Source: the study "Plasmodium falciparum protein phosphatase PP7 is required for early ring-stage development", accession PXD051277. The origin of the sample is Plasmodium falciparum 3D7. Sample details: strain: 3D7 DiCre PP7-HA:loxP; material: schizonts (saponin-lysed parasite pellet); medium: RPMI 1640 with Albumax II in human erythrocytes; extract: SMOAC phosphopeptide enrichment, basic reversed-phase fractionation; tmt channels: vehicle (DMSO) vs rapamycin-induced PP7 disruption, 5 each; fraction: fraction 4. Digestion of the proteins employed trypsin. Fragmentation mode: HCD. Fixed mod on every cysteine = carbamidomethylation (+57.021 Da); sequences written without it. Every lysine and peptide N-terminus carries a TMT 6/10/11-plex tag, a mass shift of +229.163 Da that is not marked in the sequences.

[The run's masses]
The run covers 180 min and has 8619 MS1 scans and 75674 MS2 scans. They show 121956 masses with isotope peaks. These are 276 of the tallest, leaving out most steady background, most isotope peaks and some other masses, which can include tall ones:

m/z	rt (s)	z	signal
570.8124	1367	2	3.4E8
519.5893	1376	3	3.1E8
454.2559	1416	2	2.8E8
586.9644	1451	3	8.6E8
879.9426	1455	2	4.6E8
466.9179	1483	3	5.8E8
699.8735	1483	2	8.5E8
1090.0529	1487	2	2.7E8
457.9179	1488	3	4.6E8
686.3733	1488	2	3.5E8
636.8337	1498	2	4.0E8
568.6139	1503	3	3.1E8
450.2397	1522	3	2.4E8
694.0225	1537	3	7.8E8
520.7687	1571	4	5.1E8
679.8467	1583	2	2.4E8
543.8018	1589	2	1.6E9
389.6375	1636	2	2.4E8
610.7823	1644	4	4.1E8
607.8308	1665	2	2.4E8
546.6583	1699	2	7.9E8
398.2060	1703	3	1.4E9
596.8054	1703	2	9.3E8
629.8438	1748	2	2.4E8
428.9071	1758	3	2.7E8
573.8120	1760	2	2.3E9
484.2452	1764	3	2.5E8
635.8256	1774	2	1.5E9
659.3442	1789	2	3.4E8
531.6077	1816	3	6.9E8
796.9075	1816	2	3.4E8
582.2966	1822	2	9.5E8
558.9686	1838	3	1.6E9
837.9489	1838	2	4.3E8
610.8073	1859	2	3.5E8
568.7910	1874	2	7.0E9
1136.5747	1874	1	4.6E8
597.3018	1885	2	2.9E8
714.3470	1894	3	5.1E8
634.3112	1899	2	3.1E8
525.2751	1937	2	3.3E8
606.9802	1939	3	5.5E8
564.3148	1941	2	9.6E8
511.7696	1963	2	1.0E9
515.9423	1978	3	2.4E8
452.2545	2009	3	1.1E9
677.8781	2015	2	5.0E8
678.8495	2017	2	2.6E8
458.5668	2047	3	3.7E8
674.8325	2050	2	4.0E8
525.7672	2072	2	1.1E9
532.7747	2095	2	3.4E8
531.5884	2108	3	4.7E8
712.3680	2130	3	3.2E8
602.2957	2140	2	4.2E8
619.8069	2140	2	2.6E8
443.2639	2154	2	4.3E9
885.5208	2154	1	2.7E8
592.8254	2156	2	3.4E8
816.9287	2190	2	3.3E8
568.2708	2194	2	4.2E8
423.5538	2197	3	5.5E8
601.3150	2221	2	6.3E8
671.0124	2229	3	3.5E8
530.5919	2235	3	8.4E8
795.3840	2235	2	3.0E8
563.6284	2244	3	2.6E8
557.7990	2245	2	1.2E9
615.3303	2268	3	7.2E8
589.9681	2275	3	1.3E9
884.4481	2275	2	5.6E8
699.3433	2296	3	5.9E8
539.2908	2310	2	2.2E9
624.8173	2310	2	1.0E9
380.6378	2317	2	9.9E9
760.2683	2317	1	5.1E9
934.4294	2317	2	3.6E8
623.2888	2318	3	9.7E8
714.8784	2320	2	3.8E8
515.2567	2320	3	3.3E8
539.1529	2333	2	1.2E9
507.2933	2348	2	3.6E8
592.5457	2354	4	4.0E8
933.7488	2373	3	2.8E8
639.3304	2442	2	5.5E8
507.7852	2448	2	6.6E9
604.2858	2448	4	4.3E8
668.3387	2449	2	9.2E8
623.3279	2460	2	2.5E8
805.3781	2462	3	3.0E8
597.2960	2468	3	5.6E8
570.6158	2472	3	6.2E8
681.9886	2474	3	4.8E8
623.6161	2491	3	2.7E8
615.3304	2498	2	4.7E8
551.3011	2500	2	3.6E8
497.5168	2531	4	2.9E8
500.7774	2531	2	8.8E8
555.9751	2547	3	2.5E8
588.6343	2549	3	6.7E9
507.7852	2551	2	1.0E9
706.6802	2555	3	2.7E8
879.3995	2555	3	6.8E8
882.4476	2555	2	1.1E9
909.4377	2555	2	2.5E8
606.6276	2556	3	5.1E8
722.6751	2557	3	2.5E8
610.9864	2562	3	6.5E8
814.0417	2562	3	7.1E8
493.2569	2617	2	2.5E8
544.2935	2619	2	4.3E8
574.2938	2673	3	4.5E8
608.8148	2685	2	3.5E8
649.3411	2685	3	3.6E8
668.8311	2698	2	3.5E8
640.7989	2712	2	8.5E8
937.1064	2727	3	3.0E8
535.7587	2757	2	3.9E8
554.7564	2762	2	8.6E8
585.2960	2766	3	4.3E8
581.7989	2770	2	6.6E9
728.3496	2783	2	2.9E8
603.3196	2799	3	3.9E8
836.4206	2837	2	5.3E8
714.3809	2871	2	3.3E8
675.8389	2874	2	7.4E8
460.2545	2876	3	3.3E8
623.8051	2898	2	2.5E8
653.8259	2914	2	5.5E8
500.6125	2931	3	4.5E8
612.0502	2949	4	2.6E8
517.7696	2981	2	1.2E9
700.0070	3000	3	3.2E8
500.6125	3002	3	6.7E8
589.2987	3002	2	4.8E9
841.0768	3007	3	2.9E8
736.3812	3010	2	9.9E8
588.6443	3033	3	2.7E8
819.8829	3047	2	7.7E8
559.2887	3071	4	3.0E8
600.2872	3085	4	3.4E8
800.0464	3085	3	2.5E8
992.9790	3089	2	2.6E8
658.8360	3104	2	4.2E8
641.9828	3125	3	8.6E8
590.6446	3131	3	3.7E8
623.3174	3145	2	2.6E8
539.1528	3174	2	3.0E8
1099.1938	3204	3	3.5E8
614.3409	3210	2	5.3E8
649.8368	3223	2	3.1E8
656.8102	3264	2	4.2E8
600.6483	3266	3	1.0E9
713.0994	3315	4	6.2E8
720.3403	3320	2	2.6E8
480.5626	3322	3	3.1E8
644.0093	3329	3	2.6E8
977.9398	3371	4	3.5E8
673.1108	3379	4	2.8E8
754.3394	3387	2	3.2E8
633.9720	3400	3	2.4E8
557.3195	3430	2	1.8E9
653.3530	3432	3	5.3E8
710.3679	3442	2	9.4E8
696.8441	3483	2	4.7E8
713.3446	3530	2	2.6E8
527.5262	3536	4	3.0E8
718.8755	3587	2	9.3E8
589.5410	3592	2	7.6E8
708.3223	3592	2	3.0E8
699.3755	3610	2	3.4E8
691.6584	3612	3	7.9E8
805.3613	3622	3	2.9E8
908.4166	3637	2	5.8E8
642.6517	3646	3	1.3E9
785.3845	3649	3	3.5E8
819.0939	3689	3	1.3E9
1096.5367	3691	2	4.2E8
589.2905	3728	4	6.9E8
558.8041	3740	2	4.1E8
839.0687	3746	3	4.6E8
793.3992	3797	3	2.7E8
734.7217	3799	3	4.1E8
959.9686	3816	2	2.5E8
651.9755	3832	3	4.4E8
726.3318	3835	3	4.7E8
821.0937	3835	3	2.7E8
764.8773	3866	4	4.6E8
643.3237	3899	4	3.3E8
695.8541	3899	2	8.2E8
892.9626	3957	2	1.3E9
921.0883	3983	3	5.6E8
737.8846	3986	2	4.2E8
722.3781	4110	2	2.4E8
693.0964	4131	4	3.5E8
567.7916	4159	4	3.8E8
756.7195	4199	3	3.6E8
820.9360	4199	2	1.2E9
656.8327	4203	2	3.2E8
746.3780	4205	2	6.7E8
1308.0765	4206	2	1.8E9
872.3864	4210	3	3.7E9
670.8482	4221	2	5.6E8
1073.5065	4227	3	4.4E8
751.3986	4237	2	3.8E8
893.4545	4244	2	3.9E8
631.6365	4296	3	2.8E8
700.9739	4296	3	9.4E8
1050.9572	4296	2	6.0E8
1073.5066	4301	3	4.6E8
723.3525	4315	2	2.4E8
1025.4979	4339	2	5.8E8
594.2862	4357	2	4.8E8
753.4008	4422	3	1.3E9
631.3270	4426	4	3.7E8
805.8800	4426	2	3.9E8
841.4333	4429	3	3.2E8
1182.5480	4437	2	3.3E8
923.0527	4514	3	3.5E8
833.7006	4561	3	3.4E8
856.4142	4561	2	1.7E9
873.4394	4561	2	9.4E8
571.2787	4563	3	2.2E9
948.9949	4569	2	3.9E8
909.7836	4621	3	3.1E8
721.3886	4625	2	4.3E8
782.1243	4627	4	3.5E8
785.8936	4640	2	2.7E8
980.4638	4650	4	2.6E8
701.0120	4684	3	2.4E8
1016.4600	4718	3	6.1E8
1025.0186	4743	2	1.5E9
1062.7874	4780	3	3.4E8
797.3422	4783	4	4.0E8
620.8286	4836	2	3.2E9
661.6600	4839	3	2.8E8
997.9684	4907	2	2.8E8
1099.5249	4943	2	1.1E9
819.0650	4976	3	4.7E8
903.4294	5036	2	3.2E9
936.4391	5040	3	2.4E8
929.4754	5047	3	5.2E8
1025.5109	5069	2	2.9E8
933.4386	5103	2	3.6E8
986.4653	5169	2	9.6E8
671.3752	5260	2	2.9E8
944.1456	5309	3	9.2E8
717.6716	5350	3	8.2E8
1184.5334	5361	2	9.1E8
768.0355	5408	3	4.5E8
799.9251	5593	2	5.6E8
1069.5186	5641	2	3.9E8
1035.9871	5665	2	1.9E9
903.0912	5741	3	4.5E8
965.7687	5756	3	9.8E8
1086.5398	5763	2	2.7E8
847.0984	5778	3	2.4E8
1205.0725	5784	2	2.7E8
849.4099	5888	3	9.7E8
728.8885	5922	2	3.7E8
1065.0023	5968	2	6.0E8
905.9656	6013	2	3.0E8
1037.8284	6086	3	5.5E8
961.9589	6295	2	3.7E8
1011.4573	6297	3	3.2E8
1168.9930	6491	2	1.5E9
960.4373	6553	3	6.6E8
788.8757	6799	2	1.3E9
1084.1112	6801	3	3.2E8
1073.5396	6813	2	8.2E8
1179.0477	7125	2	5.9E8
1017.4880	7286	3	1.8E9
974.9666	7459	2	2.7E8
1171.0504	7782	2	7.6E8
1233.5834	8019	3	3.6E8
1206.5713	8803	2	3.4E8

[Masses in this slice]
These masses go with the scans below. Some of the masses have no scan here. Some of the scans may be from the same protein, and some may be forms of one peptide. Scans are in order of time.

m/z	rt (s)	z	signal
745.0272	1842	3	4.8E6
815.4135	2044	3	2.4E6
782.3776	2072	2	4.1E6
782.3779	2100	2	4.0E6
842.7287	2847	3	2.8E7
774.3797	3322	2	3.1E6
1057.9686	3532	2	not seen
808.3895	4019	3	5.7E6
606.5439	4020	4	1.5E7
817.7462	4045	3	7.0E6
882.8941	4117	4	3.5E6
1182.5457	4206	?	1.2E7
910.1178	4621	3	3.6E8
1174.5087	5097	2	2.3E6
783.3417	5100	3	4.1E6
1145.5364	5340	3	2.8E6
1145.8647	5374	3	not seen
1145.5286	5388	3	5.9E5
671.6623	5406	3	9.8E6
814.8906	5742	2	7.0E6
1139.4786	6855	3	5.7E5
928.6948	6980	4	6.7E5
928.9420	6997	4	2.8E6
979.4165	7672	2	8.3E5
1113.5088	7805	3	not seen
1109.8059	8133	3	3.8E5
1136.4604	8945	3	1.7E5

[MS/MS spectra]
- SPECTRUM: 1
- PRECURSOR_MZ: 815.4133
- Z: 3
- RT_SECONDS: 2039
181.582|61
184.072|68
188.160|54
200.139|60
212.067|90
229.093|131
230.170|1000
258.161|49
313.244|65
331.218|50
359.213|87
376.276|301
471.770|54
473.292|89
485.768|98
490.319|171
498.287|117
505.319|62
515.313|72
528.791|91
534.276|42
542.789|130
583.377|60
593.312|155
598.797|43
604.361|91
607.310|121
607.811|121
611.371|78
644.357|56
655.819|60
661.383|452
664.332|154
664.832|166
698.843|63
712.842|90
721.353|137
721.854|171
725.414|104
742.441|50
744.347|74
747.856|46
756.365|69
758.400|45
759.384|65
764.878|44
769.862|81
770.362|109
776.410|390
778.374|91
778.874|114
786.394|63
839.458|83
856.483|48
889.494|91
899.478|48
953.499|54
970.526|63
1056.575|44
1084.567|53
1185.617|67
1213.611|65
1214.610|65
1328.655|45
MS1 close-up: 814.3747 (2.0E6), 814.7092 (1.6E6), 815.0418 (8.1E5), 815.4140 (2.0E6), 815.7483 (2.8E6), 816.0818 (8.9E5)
Interpreted peaks: 376.276 is y1 +K | 490.319 is y2 +N | 604.361 is y3 +N | 661.383 is y4 +G | 776.410 is y5 +D | 889.494 is y6 +I | 359.213 is b1 +E | 515.313 is b2 +R | 258.161 is b2++ | 742.441 is b4 +IN | 856.483 is b5 +N | 970.526 is b6 +N | 485.768 is b6++ | 1084.567 is b7 +N | 542.789 is b7++ | 1213.611 is b8 +E | 607.310 is b8++ | 664.332 is b9++ +N | 721.353 is b10++ +N | 778.374 is b11++ +N | 473.292 is y2-NH3 | 644.357 is y4-NH3 | 758.400 is y5-H2O | 759.384 is y5-NH3 | 498.287 is b2-NH3 | 611.371 is b3-NH3 | 725.414 is b4-NH3 | 839.458 is b5-NH3 | 953.499 is b6-NH3 | 534.276 is b7-NH3++ | 598.797 is b8-NH3++ | 655.819 is b9-NH3++ | 712.842 is b10-NH3++ | 769.862 is b11-NH3++ | 331.218 is a1 | 1056.575 is a7 | 1185.617 is a8 | 229.093 is internal NN | 230.170 is cleaved tag | 607.811 is b8++ 13C | 664.832 is b9++ 13C | 721.854 is b10++ 13C | 770.362 is b11-NH3++ 13C | 778.874 is b11++ 13C | 1214.610 is b8 13C
Top hit: ERINNNNENNNIDGNNK
Confidence: 0.99

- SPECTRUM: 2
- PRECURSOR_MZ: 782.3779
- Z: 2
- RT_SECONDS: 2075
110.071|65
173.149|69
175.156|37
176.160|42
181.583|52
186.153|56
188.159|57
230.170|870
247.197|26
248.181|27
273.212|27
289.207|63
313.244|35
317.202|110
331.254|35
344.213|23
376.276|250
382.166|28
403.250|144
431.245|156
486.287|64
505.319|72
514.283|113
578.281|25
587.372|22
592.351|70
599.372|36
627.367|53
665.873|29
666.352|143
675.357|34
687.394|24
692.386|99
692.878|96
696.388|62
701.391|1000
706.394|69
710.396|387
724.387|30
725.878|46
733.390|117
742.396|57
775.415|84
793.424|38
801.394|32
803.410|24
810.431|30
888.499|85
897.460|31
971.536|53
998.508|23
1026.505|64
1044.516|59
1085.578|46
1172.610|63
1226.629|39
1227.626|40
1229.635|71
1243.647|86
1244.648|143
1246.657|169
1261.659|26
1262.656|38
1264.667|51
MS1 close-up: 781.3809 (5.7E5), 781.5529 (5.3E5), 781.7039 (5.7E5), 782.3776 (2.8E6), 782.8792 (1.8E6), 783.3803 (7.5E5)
Interpreted peaks: 376.276 is y1 +K | 505.319 is y2 +E | 592.351 is y3 +S | 706.394 is y4 +N | 317.202 is b1 +S | 431.245 is b2 +N | 578.281 is b3 +M[Oxidation] | 775.415 is y5-H3PO4 | 888.499 is y6-H3PO4 | 514.283 is b3-CH4SO | 627.367 is b4-CH4SO | 289.207 is a1 | 403.250 is a2 | 733.390 is parent-H3PO4++ | 230.170 is cleaved tag
Top hit: SNM[Oxidation]LS[Phospho]NSEK
Confidence: 0.99

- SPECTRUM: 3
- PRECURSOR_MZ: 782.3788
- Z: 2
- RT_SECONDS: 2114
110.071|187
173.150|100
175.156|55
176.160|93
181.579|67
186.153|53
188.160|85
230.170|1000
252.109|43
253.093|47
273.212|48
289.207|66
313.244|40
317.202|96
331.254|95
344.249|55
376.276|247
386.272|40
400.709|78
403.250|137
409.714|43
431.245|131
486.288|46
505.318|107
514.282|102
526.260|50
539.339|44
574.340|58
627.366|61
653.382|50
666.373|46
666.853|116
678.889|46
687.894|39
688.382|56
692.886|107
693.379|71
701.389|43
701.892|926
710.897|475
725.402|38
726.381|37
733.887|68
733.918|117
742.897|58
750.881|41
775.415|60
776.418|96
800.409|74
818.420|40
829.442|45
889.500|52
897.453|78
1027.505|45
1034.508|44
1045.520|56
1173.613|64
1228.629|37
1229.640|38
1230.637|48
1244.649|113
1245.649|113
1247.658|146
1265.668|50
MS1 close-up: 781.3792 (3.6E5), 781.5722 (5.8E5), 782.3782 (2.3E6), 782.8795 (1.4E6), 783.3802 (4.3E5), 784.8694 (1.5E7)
The same precursor as scan 2. A modification may sit on another residue here, which would move the fragments between the two sites. The peaks in common include scan 2's b1, b2, y1 and y2.
Interpreted peaks: 376.276 is y1 +K | 505.318 is y2 +E | 317.202 is b1 +S | 431.245 is b2 +N | 574.340 is y3-H3PO4 | 688.382 is y4-H3PO4 | 775.415 is y5-H3PO4 | 514.282 is b3-CH4SO | 627.366 is b4-CH4SO | 289.207 is a1 | 403.250 is a2 | 230.170 is cleaved tag
Top hit: SNM[Oxidation]LSNS[Phospho]EK
Confidence: 0.85
Not ruled out: SNM[Oxidation]LS[Phospho]NSEK (0.05)
Localization is not certain.

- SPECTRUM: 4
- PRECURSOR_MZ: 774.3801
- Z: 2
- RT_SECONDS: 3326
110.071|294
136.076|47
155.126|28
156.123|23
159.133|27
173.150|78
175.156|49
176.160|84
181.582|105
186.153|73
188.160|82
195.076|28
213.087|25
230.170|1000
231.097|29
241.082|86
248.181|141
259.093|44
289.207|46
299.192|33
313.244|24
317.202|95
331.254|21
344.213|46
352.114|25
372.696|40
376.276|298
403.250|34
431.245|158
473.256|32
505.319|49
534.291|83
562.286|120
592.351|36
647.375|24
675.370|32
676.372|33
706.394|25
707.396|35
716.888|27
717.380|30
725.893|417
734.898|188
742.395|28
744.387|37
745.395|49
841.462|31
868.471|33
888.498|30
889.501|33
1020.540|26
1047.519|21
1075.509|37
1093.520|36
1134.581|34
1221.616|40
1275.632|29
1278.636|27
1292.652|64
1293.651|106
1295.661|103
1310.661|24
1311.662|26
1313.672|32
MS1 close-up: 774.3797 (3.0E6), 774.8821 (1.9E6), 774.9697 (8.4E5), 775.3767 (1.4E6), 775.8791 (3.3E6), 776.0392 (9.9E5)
Compared with scan 2, the neutral mass is about 16.00 Da lighter. The peaks in common include scan 2's b1, b2, y1, y2, y3 and y4. Shifted by that mass: that scan's b3 to 562.286.
Interpreted peaks: 376.276 is y1 +K | 505.319 is y2 +E | 592.351 is y3 +S | 706.394 is y4 +N | 317.202 is b1 +S | 431.245 is b2 +N | 562.286 is b3 +M | 675.370 is b4 +L | 888.498 is y6-H3PO4 | 744.387 is b5-H3PO4 | 289.207 is a1 | 403.250 is a2 | 534.291 is a3 | 647.375 is a4 | 230.170 is cleaved tag | 889.501 is y6-H3PO4 13C
Top hit: SNMLS[Phospho]NSEK
Confidence: 0.99

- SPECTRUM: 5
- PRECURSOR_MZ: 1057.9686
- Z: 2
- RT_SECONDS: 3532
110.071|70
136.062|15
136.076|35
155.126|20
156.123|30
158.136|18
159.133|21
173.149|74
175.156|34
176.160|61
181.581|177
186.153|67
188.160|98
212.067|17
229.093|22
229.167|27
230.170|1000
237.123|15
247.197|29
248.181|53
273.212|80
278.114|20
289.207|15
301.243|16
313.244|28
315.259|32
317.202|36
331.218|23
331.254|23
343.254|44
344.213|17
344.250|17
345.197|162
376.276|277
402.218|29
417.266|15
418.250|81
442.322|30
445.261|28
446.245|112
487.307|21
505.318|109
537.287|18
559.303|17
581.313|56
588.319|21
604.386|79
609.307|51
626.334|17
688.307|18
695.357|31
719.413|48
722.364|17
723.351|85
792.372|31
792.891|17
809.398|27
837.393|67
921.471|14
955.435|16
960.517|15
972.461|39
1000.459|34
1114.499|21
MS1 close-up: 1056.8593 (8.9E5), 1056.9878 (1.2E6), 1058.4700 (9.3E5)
Interpreted peaks: 376.276 is y1 +K | 505.318 is y2 +E | 604.386 is y3 +V | 719.413 is y4 +D | 345.197 is b1 +D | 446.245 is b2 +T | 609.307 is b3 +Y | 723.351 is b4 +N | 837.393 is b5 +N | 1000.459 is b6 +Y | 1114.499 is b7 +N | 487.307 is y2-H2O | 317.202 is a1 | 418.250 is a2 | 581.313 is a3 | 695.357 is a4 | 809.398 is a5 | 972.461 is a6 | 136.076 is immonium Y | 230.170 is cleaved tag
Top hit: DTYNNYNS[Phospho]DDVEK
Confidence: 0.90
Not ruled out: DTYNNY[Phospho]NSDDVEK (0.05)
Localization is not certain.

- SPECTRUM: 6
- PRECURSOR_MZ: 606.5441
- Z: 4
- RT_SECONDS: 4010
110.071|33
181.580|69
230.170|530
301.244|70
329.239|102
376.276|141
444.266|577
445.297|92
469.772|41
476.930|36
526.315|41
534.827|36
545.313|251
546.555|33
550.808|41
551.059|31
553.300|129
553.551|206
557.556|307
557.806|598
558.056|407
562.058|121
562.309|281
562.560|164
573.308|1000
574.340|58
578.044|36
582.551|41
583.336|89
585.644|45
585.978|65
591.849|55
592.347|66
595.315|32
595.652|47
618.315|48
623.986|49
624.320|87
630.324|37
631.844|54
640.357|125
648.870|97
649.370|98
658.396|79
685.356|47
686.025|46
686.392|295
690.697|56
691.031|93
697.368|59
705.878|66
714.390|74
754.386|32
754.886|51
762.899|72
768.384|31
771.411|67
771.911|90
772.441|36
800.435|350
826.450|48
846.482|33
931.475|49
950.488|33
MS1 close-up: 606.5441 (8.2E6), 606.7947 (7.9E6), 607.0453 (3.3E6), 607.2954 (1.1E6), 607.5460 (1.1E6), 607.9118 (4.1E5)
Interpreted peaks: 376.276 is y1 +K | 329.239 is b1 +V | 444.266 is b2 +D | 573.308 is b3 +E | 686.392 is b4 +I | 800.435 is b5 +N | 931.475 is b6 +M | 445.297 is y2-H3PO4 | 574.340 is y3-H3PO4 | 301.244 is a1 | 545.313 is a3 | 658.396 is a4 | 772.441 is a5 | 230.170 is cleaved tag
Top hit: VDEINMNNLS[Phospho]RRES[Phospho]K
Confidence: 0.99

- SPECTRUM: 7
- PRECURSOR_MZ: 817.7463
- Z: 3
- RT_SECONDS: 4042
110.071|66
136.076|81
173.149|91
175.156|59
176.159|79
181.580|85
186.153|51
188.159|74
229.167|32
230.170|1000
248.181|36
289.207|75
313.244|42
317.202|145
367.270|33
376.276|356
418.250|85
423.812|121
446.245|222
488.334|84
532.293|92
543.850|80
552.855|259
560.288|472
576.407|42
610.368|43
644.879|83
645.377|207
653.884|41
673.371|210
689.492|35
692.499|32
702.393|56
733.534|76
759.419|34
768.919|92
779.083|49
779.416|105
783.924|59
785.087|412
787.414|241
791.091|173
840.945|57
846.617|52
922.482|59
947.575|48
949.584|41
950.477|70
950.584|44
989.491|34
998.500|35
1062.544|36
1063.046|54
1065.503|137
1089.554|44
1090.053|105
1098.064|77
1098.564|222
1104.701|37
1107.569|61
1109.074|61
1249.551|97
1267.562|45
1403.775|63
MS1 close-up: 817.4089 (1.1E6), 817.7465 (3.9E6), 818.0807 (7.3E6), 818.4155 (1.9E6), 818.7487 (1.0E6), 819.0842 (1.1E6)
Interpreted peaks: 376.276 is y1 +K | 733.534 is y2 +K | 367.270 is y2++ | 846.617 is y3 +L | 423.812 is y3++ | 488.334 is y4++ +E | 1104.701 is y5 +E | 552.855 is y5++ | 610.368 is y6++ +D | 317.202 is b1 +S | 446.245 is b2 +E | 560.288 is b3 +N | 673.371 is b4 +I | 787.414 is b5 +N | 950.477 is b6 +Y | 1065.503 is b7 +D | 543.850 is y5-H2O++ | 644.879 is y7-H3PO4++ | 1403.775 is y8-H3PO4 | 702.393 is y8-H3PO4++ | 783.924 is y9-H3PO4++ | 840.945 is y10-H3PO4++ | 1249.551 is b9-H3PO4 | 989.491 is b13-H3PO4++ | 289.207 is a1 | 418.250 is a2 | 532.293 is a3 | 645.377 is a4 | 759.419 is a5 | 922.482 is a6 | 785.087 is parent-H3PO4+++ | 136.076 is immonium Y | 230.170 is cleaved tag
Top hit: SENINYDS[Phospho]DEELKK
Confidence: 0.99

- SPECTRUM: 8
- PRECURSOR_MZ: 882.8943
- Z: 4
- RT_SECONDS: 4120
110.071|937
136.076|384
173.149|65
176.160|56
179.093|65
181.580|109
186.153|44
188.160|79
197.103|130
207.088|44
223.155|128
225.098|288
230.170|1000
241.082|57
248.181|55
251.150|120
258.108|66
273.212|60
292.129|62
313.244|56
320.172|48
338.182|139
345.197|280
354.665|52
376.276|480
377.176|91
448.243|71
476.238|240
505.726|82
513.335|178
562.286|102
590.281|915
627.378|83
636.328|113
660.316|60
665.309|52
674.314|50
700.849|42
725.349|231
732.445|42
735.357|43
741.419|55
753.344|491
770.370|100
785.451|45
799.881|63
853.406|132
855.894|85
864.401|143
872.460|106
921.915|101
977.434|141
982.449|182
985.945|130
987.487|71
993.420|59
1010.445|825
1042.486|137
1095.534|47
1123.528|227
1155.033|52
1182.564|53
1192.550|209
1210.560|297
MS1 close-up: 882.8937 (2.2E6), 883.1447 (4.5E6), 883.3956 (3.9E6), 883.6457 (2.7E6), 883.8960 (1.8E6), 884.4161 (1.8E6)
Interpreted peaks: 376.276 is y1 +K | 513.335 is y2 +H | 627.378 is y3 +N | 741.419 is y4 +N | 872.460 is y5 +M | 987.487 is y6 +D | 636.328 is y8++ +QR | 700.849 is y9++ +E | 345.197 is b1 +D | 476.238 is b2 +M | 590.281 is b3 +N | 753.344 is b4 +Y | 1010.445 is b6 +QE | 1123.528 is b7 +I | 1210.560 is b8 +S | 674.314 is b9++ +H | 735.357 is y10-H3PO4++ | 799.881 is y11-H3PO4++ | 864.401 is y12-H3PO4++ | 921.915 is y13-H3PO4++ | 985.945 is y14-H3PO4++ | 1042.486 is y15-H3PO4++ | 993.420 is b6-NH3 | 1192.550 is b8-H2O | 665.309 is b9-H2O++ | 448.243 is a2 | 562.286 is a3 | 725.349 is a4 | 982.449 is a6 | 1095.534 is a7 | 1182.564 is a8 | 197.103 is internal SH-CO | 207.088 is internal SH-H2O | 223.155 is internal HL-CO | 225.098 is internal SH | 251.150 is internal HL | 258.108 is internal QE | 292.129 is internal YQ | 320.172 is internal ISH-H2O | 338.182 is internal ISH | 110.071 is immonium H | 136.076 is immonium Y | 230.170 is cleaved tag
Top hit: DMNYQEISHLQDEES[Phospho]EQRDMNNHK
Confidence: 0.99

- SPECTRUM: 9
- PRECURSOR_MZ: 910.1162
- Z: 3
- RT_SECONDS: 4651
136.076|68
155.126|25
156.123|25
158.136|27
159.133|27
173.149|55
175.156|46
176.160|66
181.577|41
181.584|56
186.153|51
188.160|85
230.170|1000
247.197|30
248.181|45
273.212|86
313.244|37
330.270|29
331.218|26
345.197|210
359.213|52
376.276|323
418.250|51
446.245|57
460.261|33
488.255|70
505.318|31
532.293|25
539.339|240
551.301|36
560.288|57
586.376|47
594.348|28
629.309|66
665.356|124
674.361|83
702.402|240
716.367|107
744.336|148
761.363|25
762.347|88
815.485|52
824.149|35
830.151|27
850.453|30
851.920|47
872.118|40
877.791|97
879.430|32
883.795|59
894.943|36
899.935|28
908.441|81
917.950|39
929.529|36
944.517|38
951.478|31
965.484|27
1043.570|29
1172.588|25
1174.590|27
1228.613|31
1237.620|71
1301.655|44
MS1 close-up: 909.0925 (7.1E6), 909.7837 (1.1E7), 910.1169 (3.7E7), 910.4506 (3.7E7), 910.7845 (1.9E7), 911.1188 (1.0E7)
Interpreted peaks: 376.276 is y1 +K | 539.339 is y2 +Y | 702.402 is y3 +Y | 815.485 is y4 +I | 929.529 is y5 +N | 1043.570 is y6 +N | 1301.655 is y8 +EE | 345.197 is b1 +D | 446.245 is b2 +T | 560.288 is b3 +N | 629.309 is b4-H3PO4 | 744.336 is b5-H3PO4 | 551.301 is b6-H3PO4++ | 665.356 is b8-H3PO4++ | 908.441 is b12-H3PO4++ | 418.250 is a2 | 532.293 is a3 | 586.376 is internal DKI | 136.076 is immonium Y | 230.170 is cleaved tag
Top hit: DTNS[Phospho]DKIDEENNIYYK
Confidence: 0.99

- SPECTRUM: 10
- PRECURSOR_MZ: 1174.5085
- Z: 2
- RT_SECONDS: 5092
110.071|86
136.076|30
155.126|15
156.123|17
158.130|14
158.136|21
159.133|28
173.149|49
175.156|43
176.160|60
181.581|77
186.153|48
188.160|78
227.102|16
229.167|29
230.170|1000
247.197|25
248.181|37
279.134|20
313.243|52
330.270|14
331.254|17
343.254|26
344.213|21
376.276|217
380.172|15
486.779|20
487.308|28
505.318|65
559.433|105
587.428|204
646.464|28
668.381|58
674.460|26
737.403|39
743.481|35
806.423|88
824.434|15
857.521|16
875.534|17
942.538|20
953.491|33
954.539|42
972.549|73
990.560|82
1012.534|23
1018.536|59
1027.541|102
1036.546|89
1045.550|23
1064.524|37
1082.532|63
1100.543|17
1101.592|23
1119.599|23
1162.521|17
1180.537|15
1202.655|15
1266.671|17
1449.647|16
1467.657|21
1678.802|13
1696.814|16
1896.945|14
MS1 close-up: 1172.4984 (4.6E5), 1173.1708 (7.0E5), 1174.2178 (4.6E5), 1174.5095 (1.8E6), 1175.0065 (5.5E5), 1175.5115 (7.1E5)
Interpreted peaks: 376.276 is y1 +K | 505.318 is y2 +E | 668.381 is y3 +Y | 587.428 is b1 +K | 674.460 is b2 +S | 487.308 is y2-H2O | 737.403 is y4-H3PO4 | 743.481 is b3-H3PO4 | 824.434 is b3-NH3 | 857.521 is b4-H3PO4 | 972.549 is b5-H3PO4 | 1101.592 is b6-H3PO4 | 559.433 is a1 | 646.464 is a2 | 136.076 is immonium Y | 230.170 is cleaved tag
Top hit: KSS[Phospho]NDEFS[Phospho]S[Phospho]YEK
Confidence: 0.90
Not ruled out: KSSNDEFS[Phospho]S[Phospho]Y[Phospho]EK (0.05)
Localization is not certain.

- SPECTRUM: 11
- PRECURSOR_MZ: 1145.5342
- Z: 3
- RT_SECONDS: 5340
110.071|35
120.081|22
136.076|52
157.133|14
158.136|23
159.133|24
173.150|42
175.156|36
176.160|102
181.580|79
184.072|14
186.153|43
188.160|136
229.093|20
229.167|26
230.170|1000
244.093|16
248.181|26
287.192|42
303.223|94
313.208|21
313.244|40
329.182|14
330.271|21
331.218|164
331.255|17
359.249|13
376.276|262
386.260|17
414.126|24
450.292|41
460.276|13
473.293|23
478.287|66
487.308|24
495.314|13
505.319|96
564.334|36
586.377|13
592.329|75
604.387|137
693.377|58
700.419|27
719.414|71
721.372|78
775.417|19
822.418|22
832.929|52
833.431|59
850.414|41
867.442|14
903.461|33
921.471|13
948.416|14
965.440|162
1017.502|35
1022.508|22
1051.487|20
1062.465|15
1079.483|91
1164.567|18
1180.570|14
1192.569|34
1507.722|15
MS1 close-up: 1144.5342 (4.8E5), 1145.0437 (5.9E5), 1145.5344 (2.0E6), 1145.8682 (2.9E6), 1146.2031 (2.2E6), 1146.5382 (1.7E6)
Against scan 5, this peptide measures about 1319.66 Da heavier. The peaks in common include scan 5's y1, y2, y3 and y4.
Interpreted peaks: 376.276 is y1 +K | 505.319 is y2 +E | 604.387 is y3 +V | 719.414 is y4 +D | 331.218 is b1 +T | 478.287 is b2 +F | 592.329 is b3 +N | 721.372 is b4 +E | 850.414 is b5 +E | 965.440 is b6 +D | 1079.483 is b7 +N | 1192.569 is b8 +I | 775.417 is b9++ +K | 832.929 is b10++ +D | 359.249 is y1-NH3 | 487.308 is y2-H2O | 586.377 is y3-H2O | 903.461 is y6-H3PO4 | 1017.502 is y7-H3PO4 | 1180.570 is y8-H3PO4 | 460.276 is b2-H2O | 948.416 is b6-NH3 | 1062.465 is b7-NH3 | 303.223 is a1 | 450.292 is a2 | 564.334 is a3 | 693.377 is a4 | 822.418 is a5 | 1051.487 is a7 | 1164.567 is a8 | 229.093 is internal NN | 244.093 is internal NE | 473.293 is internal KD | 700.419 is internal DNIK | 120.081 is immonium F | 136.076 is immonium Y | 230.170 is cleaved tag | 833.431 is b10++ 13C
Top hit: TFNEEDNIKDTYNNYNS[Phospho]DDVEK
Confidence: 0.70
Not ruled out: TFNEEDNIKDTY[Phospho]NNYNSDDVEK (0.15); TFNEEDNIKDTYNNY[Phospho]NSDDVEK (0.05); TFNEEDNIKDT[Phospho]YNNYNSDDVEK (0.05)
Localization is not certain.

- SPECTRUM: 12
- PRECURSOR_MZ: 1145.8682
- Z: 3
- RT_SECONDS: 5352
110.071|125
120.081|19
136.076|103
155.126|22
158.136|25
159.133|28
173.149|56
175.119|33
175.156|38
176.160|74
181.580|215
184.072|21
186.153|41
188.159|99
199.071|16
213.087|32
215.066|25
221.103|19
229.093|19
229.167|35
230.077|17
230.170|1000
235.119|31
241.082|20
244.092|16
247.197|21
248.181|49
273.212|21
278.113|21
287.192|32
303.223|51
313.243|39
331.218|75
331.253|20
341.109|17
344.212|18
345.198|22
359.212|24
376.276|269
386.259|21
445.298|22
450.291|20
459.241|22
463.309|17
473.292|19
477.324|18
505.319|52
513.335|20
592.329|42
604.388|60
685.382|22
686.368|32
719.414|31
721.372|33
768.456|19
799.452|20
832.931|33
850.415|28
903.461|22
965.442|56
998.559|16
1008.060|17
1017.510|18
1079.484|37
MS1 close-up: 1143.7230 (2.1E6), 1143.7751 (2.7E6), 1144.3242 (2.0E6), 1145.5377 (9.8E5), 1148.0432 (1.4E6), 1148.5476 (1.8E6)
Interpreted peaks: 376.276 is y1 +K | 505.319 is y2 +E | 604.388 is y3 +V | 719.414 is y4 +D | 331.218 is b1 +T | 592.329 is b3 +FN | 721.372 is b4 +E | 850.415 is b5 +E | 965.442 is b6 +D | 1079.484 is b7 +N | 832.931 is b10++ +IKD | 903.461 is y6-H3PO4 | 1017.510 is y7-H3PO4 | 303.223 is a1 | 450.291 is a2 | 120.081 is immonium F | 136.076 is immonium Y | 230.170 is cleaved tag
Top hit: TFNEEDNIKDTYNNYNS[Phospho]DDVEK selected as M+1
Confidence: 0.90

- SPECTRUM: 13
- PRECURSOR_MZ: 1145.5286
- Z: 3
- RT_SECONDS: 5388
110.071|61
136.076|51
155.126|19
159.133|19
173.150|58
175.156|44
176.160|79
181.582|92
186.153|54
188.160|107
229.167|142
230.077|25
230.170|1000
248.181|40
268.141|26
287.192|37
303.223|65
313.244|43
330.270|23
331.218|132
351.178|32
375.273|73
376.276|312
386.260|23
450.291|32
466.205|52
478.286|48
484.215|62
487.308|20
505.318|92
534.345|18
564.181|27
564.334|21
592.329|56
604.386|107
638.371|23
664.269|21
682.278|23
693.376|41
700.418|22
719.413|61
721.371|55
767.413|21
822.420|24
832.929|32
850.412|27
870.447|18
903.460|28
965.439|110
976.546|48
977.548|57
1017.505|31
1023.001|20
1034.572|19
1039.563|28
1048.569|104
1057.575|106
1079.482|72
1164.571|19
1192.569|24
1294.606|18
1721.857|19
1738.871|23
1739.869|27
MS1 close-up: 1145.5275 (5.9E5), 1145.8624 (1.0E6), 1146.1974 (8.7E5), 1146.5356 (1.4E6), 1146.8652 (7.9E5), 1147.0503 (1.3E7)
Compared with scan 5, this peptide measures about 1319.64 Da heavier. The peaks in common include that scan's y1, y2, y3 and y4.
Interpreted peaks: 376.276 is y1 +K | 505.318 is y2 +E | 604.386 is y3 +V | 719.413 is y4 +D | 331.218 is b1 +T | 478.286 is b2 +F | 592.329 is b3 +N | 721.371 is b4 +E | 850.412 is b5 +E | 965.439 is b6 +D | 1079.482 is b7 +N | 1192.569 is b8 +I | 832.929 is b10++ +KD | 487.308 is y2-H2O | 903.460 is y6-H3PO4 | 1017.505 is y7-H3PO4 | 1294.606 is y9-H3PO4 | 303.223 is a1 | 450.291 is a2 | 564.334 is a3 | 693.376 is a4 | 822.420 is a5 | 1164.571 is a8 | 700.418 is internal DNIK | 136.076 is immonium Y | 230.170 is cleaved tag
Top hit: TFNEEDNIKDTYNNYNS[Phospho]DDVEK
Confidence: 0.98

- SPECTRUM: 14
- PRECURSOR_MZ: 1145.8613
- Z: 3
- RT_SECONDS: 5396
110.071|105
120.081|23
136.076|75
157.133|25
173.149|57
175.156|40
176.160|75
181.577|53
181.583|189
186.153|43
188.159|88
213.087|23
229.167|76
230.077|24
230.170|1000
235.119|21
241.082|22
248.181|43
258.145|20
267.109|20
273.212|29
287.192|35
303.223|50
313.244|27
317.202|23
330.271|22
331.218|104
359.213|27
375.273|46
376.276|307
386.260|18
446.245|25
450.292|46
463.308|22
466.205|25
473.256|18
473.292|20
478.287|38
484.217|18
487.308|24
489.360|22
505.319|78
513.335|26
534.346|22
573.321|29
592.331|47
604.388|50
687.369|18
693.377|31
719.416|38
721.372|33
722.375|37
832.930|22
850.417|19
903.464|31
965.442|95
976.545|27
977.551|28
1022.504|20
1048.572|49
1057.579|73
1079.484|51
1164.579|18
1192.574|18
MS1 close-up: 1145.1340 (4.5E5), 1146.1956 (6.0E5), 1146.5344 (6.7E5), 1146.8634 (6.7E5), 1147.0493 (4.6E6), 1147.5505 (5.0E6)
Interpreted peaks: 376.276 is y1 +K | 505.319 is y2 +E | 604.388 is y3 +V | 719.416 is y4 +D | 331.218 is b1 +T | 478.287 is b2 +F | 592.331 is b3 +N | 721.372 is b4 +E | 850.417 is b5 +E | 965.442 is b6 +D | 1079.484 is b7 +N | 1192.574 is b8 +I | 832.930 is b10++ +KD | 487.308 is y2-H2O | 903.464 is y6-H3PO4 | 303.223 is a1 | 450.292 is a2 | 693.377 is a4 | 1164.579 is a8 | 120.081 is immonium F | 136.076 is immonium Y | 230.170 is cleaved tag | 722.375 is b4 13C
Top hit: TFNEEDNIKDTYNNYNS[Phospho]DDVEK selected as M+1
Confidence: 0.20
Not ruled out: TFNEEDNIKDT[Phospho]YN[Deamidated]NYNSDDVEK (0.20); TFNEEDNIKDT[Phospho]YNNYN[Deamidated]SDDVEK (0.20); TFNEEDNIKDT[Phospho]YNN[Deamidated]YNSDDVEK (0.20)

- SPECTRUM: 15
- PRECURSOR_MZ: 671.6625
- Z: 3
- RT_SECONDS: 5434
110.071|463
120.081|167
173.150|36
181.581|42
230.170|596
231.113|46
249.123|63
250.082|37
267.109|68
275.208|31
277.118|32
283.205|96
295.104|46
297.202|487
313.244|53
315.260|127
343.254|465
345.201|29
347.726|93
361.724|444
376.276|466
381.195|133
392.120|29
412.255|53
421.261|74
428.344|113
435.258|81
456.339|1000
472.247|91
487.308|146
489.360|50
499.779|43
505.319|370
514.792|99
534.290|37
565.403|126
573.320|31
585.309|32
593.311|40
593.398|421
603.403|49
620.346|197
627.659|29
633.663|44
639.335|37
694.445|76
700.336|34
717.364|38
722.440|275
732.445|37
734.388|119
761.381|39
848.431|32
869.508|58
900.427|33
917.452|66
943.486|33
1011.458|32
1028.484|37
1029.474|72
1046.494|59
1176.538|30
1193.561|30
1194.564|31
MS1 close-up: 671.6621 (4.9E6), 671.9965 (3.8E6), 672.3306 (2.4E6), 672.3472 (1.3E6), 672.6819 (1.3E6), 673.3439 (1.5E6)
Interpreted peaks: 376.276 is y1 +K | 505.319 is y2 +E | 620.346 is y3 +D | 734.388 is y4 +N | 848.431 is y5 +N | 343.254 is b1 +L | 456.339 is b2 +I | 593.398 is b3 +H | 297.202 is b3++ | 722.440 is b4 +E | 361.724 is b4++ | 869.508 is b5 +F | 435.258 is b5++ | 499.779 is b6++ +E | 487.308 is y2-H2O | 717.364 is y4-NH3 | 917.452 is y6-H3PO4 | 1046.494 is y7-H3PO4 | 1193.561 is y8-H3PO4 | 534.290 is b7-H3PO4++ | 315.260 is a1 | 428.344 is a2 | 565.403 is a3 | 694.445 is a4 | 249.123 is internal EF-CO | 267.109 is internal HE | 277.118 is internal EF | 110.071 is immonium H | 120.081 is immonium F | 230.170 is cleaved tag | 1194.564 is y8-H3PO4 13C
Top hit: LIHEFES[Phospho]NNDEK
Confidence: 0.99

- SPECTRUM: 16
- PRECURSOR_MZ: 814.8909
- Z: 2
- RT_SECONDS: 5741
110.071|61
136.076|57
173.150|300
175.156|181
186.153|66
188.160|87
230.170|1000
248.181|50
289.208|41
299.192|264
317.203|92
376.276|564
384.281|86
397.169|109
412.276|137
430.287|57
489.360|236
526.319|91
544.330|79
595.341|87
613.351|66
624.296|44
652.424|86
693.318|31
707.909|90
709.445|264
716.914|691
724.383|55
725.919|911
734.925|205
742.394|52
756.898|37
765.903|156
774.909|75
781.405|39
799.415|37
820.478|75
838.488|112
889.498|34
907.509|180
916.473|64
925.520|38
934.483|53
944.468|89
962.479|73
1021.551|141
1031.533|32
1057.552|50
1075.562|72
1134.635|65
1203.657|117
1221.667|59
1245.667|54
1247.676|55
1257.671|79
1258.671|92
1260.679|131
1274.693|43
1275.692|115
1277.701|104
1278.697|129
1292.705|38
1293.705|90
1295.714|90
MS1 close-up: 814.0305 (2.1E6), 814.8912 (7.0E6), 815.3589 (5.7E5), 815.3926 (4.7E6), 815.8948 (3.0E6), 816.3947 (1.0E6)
Interpreted peaks: 376.276 is y1 +K | 489.360 is y2 +I | 652.424 is y3 +Y | 709.445 is y4 +G | 838.488 is y5 +E | 397.169 is b1 +S[Phospho] | 624.296 is b3 +LN | 820.478 is y5-H2O | 907.509 is y6-H3PO4 | 1021.551 is y7-H3PO4 | 1134.635 is y8-H3PO4 | 412.276 is b2-H3PO4 | 526.319 is b3-H3PO4 | 693.318 is b4-H3PO4 | 765.903 is parent-H3PO4++ | 136.076 is immonium Y | 230.170 is cleaved tag
Top hit: S[Phospho]LNS[Phospho]EGYIK
Confidence: 0.99

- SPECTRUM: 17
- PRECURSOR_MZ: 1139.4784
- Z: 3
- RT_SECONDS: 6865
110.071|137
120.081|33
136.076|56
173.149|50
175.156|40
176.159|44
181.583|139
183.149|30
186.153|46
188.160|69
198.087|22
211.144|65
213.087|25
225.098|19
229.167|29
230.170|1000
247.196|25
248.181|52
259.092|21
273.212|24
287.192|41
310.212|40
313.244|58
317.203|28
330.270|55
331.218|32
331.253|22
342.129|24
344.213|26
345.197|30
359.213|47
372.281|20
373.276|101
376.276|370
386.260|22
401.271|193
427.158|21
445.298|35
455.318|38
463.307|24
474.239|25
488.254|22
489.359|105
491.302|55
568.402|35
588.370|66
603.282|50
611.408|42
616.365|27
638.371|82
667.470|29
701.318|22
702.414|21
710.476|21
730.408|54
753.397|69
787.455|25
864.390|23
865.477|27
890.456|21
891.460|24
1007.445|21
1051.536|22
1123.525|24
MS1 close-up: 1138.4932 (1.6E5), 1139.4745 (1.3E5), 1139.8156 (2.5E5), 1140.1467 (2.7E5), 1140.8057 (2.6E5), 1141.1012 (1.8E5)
Interpreted peaks: -
Top hit: no peptide assigned

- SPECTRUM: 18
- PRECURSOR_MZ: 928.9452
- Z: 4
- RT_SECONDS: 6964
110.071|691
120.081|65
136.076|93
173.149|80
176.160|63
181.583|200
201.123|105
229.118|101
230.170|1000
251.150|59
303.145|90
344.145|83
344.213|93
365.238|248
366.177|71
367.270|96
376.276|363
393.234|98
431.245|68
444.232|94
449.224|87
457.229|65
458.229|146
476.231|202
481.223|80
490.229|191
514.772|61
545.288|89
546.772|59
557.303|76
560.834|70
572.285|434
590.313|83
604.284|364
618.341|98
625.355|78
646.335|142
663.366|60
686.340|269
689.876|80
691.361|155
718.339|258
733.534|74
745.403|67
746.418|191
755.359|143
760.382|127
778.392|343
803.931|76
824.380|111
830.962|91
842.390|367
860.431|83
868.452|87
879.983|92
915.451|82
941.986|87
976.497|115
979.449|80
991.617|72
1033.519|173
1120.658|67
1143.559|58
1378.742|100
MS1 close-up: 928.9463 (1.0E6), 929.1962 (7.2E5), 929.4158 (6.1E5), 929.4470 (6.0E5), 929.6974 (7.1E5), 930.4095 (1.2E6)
Interpreted peaks: 376.276 is y1 +K | 733.534 is y2 +K | 367.270 is y2++ | 991.617 is y4 +EE | 1120.658 is y5 +E | 560.834 is y5++ | 625.355 is y6++ +E | 1378.742 is y7 +E | 689.876 is y7++ | 746.418 is y8++ +I | 803.931 is y9++ +D | 868.452 is y10++ +E | 941.986 is y11++ +F | 393.234 is b1 +Y | 755.359 is b4 +M[Oxidation]NT | 842.390 is b5 +S | 979.449 is b6 +H | 490.229 is b6++ | 546.772 is b7++ +L | 604.284 is b8++ +D | 718.339 is b10++ +LD | 976.497 is y12-H3PO4++ | 1033.519 is y13-H3PO4++ | 590.313 is b3-CH4SO | 691.361 is b4-CH4SO | 778.392 is b5-CH4SO | 824.380 is b5-H2O | 915.451 is b6-CH4SO | 481.223 is b6-H2O++ | 1143.559 is b8-CH4SO | 365.238 is a1 | 201.123 is internal LD-CO | 229.118 is internal LD | 251.150 is internal HL | 344.145 is internal DLD | 366.177 is internal HLD | 457.229 is internal LDLD | 110.071 is immonium H | 120.081 is immonium F | 136.076 is immonium Y | 230.170 is cleaved tag
Top hit: YM[Oxidation]NTSHLDLDINS[Phospho]FEDIEEEEEKK selected as M+1
Confidence: 0.98

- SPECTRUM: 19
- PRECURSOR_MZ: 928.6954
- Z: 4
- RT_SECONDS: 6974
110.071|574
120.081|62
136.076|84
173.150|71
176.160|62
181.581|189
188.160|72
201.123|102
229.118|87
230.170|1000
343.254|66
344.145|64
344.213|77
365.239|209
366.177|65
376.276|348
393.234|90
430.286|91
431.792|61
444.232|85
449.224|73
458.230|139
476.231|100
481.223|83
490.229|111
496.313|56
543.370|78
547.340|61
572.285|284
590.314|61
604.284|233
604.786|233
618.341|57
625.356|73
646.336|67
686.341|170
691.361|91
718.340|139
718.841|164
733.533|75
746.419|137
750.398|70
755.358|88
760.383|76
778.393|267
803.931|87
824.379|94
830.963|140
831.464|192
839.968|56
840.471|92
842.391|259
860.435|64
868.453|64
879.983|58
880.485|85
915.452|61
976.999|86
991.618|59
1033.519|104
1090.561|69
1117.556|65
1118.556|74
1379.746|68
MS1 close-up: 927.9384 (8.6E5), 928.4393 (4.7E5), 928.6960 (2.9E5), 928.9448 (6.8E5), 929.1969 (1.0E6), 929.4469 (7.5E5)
Interpreted peaks: 376.276 is y1 +K | 733.533 is y2 +K | 431.792 is y3++ +E | 991.618 is y4 +E | 496.313 is y4++ | 625.356 is y6++ +EE | 746.419 is y8++ +IE | 803.931 is y9++ +D | 868.453 is y10++ +E | 393.234 is b1 +Y | 755.358 is b4 +M[Oxidation]NT | 842.391 is b5 +S | 490.229 is b6++ +H | 604.284 is b8++ +LD | 718.340 is b10++ +LD | 1033.519 is y13-H3PO4++ | 590.314 is b3-CH4SO | 691.361 is b4-CH4SO | 778.393 is b5-CH4SO | 824.379 is b5-H2O | 915.452 is b6-CH4SO | 481.223 is b6-H2O++ | 365.239 is a1 | 344.145 is internal DLD | 366.177 is internal HLD | 110.071 is immonium H | 120.081 is immonium F | 136.076 is immonium Y | 230.170 is cleaved tag | 604.786 is b8++ 13C | 718.841 is b10++ 13C
Top hit: YM[Oxidation]NTSHLDLDINS[Phospho]FEDIEEEEEKK
Confidence: 0.99

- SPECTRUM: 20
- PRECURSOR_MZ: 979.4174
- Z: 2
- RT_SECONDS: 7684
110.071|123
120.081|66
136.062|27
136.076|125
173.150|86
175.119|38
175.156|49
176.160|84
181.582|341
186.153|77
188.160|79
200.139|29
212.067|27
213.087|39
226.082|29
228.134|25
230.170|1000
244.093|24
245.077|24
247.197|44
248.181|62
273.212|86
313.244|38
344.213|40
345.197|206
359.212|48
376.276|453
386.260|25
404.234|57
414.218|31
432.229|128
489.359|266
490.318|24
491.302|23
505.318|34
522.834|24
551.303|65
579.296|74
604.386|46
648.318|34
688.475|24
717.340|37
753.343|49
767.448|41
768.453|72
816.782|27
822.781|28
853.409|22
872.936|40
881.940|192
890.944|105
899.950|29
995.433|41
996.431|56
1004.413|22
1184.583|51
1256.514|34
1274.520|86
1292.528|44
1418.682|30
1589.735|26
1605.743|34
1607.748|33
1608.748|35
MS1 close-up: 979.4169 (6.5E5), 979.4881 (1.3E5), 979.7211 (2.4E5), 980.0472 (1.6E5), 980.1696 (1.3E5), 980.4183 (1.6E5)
Interpreted peaks: 376.276 is y1 +K | 489.359 is y2 +L | 604.386 is y3 +D | 767.448 is y4 +Y | 345.197 is b1 +D | 432.229 is b2 +S | 579.296 is b3 +F | 414.218 is b2-H2O | 648.318 is b4-H3PO4 | 404.234 is a2 | 551.303 is a3 | 120.081 is immonium F | 136.076 is immonium Y | 230.170 is cleaved tag
Top hit: DSFS[Phospho]S[Phospho]YDYDLK
Confidence: 0.50
Not ruled out: DSFS[Phospho]SY[Phospho]DYDLK (0.30); DSFSS[Phospho]Y[Phospho]DYDLK (0.15)
Localization is not certain.

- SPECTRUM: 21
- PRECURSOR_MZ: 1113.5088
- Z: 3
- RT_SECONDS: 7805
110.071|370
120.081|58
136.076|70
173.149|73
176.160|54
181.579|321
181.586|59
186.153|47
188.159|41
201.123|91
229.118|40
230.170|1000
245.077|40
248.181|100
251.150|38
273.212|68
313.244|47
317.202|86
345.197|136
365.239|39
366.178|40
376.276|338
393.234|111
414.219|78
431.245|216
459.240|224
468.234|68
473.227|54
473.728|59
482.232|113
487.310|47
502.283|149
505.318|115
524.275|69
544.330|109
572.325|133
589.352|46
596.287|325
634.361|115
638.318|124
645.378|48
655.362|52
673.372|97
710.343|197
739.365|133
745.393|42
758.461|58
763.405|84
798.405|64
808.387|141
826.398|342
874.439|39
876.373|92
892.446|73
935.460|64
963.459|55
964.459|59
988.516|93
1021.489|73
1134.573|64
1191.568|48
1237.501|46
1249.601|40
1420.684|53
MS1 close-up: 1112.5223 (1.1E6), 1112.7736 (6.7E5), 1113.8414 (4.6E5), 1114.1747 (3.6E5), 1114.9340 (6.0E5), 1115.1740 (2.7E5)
Interpreted peaks: 376.276 is y1 +K | 505.318 is y2 +E | 634.361 is y3 +E | 763.405 is y4 +E | 892.446 is y5 +E | 1021.489 is y6 +E | 1134.573 is y7 +I | 1249.601 is y8 +D | 393.234 is b1 +Y | 524.275 is b2 +M | 638.318 is b3 +N | 739.365 is b4 +T | 826.398 is b5 +S | 963.459 is b6 +H | 482.232 is b6++ | 1191.568 is b8 +LD | 596.287 is b8++ | 710.343 is b10++ +LD | 487.310 is y2-H2O | 745.393 is y4-H2O | 874.439 is y5-H2O | 808.387 is b5-H2O | 473.227 is b6-H2O++ | 365.239 is a1 | 798.405 is a5 | 935.460 is a6 | 201.123 is internal LD-CO | 229.118 is internal LD | 245.077 is internal ED | 251.150 is internal HL | 366.178 is internal HLD | 110.071 is immonium H | 120.081 is immonium F | 136.076 is immonium Y | 230.170 is cleaved tag | 473.728 is b6-H2O++ 13C | 964.459 is b6 13C
Top hit: YMNTSHLDLDINS[Phospho]FEDIEEEEEK
Confidence: 0.99

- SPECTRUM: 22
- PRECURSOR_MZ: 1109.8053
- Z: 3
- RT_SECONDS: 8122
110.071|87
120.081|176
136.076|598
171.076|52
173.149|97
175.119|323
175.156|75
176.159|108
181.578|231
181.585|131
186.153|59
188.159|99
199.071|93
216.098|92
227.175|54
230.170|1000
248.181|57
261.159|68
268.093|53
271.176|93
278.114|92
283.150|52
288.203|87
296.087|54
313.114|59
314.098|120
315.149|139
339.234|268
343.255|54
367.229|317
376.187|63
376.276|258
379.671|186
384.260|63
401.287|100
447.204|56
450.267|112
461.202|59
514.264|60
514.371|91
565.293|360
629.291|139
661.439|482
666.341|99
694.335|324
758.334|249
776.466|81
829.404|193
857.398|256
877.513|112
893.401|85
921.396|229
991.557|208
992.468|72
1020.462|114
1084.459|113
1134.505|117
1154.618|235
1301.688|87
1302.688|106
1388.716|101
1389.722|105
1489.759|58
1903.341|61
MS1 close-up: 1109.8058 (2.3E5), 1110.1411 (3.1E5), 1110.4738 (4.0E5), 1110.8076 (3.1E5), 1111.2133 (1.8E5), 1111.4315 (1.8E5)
Interpreted peaks: 175.119 is y1 +R | 288.203 is y2 +I | 401.287 is y3 +L | 514.371 is y4 +L | 661.439 is y5 +F | 776.466 is y6 +D | 877.513 is y7 +T | 991.557 is y8 +N | 1154.618 is y9 +Y | 1301.688 is y10 +F | 1388.716 is y11 +S | 1489.759 is y12 +T | 367.229 is b1 +H | 514.264 is b2 +M[Oxidation] | 629.291 is b3 +D | 315.149 is b3++ | 758.334 is b4 +E | 379.671 is b4++ | 921.396 is b5 +Y | 461.202 is b5++ | 1084.459 is b6 +Y | 271.176 is y2-NH3 | 384.260 is y3-NH3 | 450.267 is b2-CH4SO | 565.293 is b3-CH4SO | 694.335 is b4-CH4SO | 857.398 is b5-CH4SO | 1020.462 is b6-CH4SO | 1134.505 is b7-CH4SO | 339.234 is a1 | 893.401 is a5 | 216.098 is internal NT | 227.175 is internal LL | 261.159 is internal FL | 278.114 is internal YN | 376.187 is internal DFL | 110.071 is immonium H | 120.081 is immonium F | 136.076 is immonium Y | 230.170 is cleaved tag | 1302.688 is y10 13C | 1389.722 is y11 13C
Top hit: HM[Oxidation]DEYYNNDT[Phospho]DDTSFYNTDFLLIR
Confidence: 0.90
Not ruled out: HM[Oxidation]DEYYNNDTDDT[Phospho]SFYNTDFLLIR (0.05)
Localization is not certain.

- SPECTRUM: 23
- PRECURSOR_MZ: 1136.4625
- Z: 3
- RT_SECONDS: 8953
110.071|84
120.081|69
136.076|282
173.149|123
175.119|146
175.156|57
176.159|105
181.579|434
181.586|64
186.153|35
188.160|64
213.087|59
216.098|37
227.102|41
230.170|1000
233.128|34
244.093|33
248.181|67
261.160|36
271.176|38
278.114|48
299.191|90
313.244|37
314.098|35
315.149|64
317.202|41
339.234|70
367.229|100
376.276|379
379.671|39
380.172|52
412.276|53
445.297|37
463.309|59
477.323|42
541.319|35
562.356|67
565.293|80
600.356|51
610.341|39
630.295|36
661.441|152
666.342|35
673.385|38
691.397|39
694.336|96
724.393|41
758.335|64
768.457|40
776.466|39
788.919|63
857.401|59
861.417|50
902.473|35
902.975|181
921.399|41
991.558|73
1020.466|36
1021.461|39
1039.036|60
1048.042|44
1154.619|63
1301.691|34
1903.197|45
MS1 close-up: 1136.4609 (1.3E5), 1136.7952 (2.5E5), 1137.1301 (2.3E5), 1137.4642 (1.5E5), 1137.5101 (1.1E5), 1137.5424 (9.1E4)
Interpreted peaks: 175.119 is y1 +R | 661.441 is y5 | 776.466 is y6 +D | 991.558 is y8 +NT | 1154.619 is y9 +Y | 1301.691 is y10 +F | 367.229 is b1 +H | 315.149 is b3++ +M[Oxidation]D | 758.335 is b4 +E | 379.671 is b4++ | 921.399 is b5 +Y | 271.176 is y2-NH3 | 565.293 is b3-CH4SO | 694.336 is b4-CH4SO | 857.401 is b5-CH4SO | 339.234 is a1 | 110.071 is immonium H | 120.081 is immonium F | 136.076 is immonium Y | 230.170 is cleaved tag
Top hit: HM[Oxidation]DEYY[Phospho]NNDTDDTS[Phospho]FYNTDFLLIR
Confidence: 0.20
Not ruled out: HM[Oxidation]DEYY[Phospho]NNDTDDT[Phospho]SFYNTDFLLIR (0.15); HM[Oxidation]DEYY[Phospho]NNDT[Phospho]DDTSFYNTDFLLIR (0.15); HM[Oxidation]DEYYNNDT[Phospho]DDTS[Phospho]FYNTDFLLIR (0.15)
Localization is not certain.

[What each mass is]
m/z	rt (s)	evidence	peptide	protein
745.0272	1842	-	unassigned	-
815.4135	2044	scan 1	ERINNNNENNNIDGNNK	Bromodomain protein, putative (Q8I581)
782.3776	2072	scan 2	SNM[Oxidation]LS[Phospho]NSEK	Bromodomain protein, putative (Q8I581)
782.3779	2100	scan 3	SNM[Oxidation]LSNS[Phospho]EK (site uncertain)	Bromodomain protein, putative (Q8I581)
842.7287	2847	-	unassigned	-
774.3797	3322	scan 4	SNMLS[Phospho]NSEK	Bromodomain protein, putative (Q8I581)
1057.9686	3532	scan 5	DTYNNYNS[Phospho]DDVEK (site uncertain)	Bromodomain protein, putative (Q8I581)
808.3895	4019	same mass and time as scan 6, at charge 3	VDEINMNNLS[Phospho]RRES[Phospho]K	Bromodomain protein, putative (Q8I581)
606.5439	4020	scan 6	VDEINMNNLS[Phospho]RRES[Phospho]K	Bromodomain protein, putative (Q8I581)
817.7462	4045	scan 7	SENINYDS[Phospho]DEELKK	Bromodomain protein, putative (Q8I581)
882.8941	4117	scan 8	DMNYQEISHLQDEES[Phospho]EQRDMNNHK	Bromodomain protein, putative (Q8I581)
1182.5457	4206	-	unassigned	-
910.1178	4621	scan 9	DTNS[Phospho]DKIDEENNIYYK	Bromodomain protein, putative (Q8I581)
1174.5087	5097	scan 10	KSS[Phospho]NDEFS[Phospho]S[Phospho]YEK (site uncertain)	Bromodomain protein, putative (Q8I581)
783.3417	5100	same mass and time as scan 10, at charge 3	KSS[Phospho]NDEFS[Phospho]S[Phospho]YEK (site uncertain)	Bromodomain protein, putative (Q8I581)
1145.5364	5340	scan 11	TFNEEDNIKDTYNNYNS[Phospho]DDVEK (site uncertain)	Bromodomain protein, putative (Q8I581)
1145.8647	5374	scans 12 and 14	TFNEEDNIKDTYNNYNS[Phospho]DDVEK selected as M+1	Bromodomain protein, putative (Q8I581)
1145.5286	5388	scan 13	TFNEEDNIKDTYNNYNS[Phospho]DDVEK	Bromodomain protein, putative (Q8I581)
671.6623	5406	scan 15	LIHEFES[Phospho]NNDEK	Bromodomain protein, putative (Q8I581)
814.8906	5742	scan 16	S[Phospho]LNS[Phospho]EGYIK	Bromodomain protein, putative (Q8I581)
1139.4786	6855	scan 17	unassigned	-
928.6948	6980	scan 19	YM[Oxidation]NTSHLDLDINS[Phospho]FEDIEEEEEKK	Bromodomain protein, putative (Q8I581)
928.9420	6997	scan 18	YM[Oxidation]NTSHLDLDINS[Phospho]FEDIEEEEEKK selected as M+1	Bromodomain protein, putative (Q8I581)
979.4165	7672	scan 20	DSFS[Phospho]S[Phospho]YDYDLK (site uncertain)	Bromodomain protein, putative (Q8I581)
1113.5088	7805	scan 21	YMNTSHLDLDINS[Phospho]FEDIEEEEEK	Bromodomain protein, putative (Q8I581)
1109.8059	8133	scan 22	HM[Oxidation]DEYYNNDT[Phospho]DDTSFYNTDFLLIR (site uncertain)	Bromodomain protein, putative (Q8I581)
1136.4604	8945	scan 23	HM[Oxidation]DEYY[Phospho]NNDTDDTS[Phospho]FYNTDFLLIR (only a guess)	Bromodomain protein, putative (Q8I581), if the peptide is right

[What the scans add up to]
- Scans 1, 2, 3, 4, 5, 6, 7, 8, 9, 10, 11, 12, 13, 15, 16, 18, 19, 20, 21 and 22: 15 peptides of Bromodomain protein, putative (PF3D7_1234100, Q8I581). These scans cover residues 39-70, 375-398, 538-549, 705-715, 951-959, 1680-1727, 1799-1820, 1861-1885, 2312-2323 and 2430-2443 of its 3896 residues. Scans 14 and 23 may belong here too.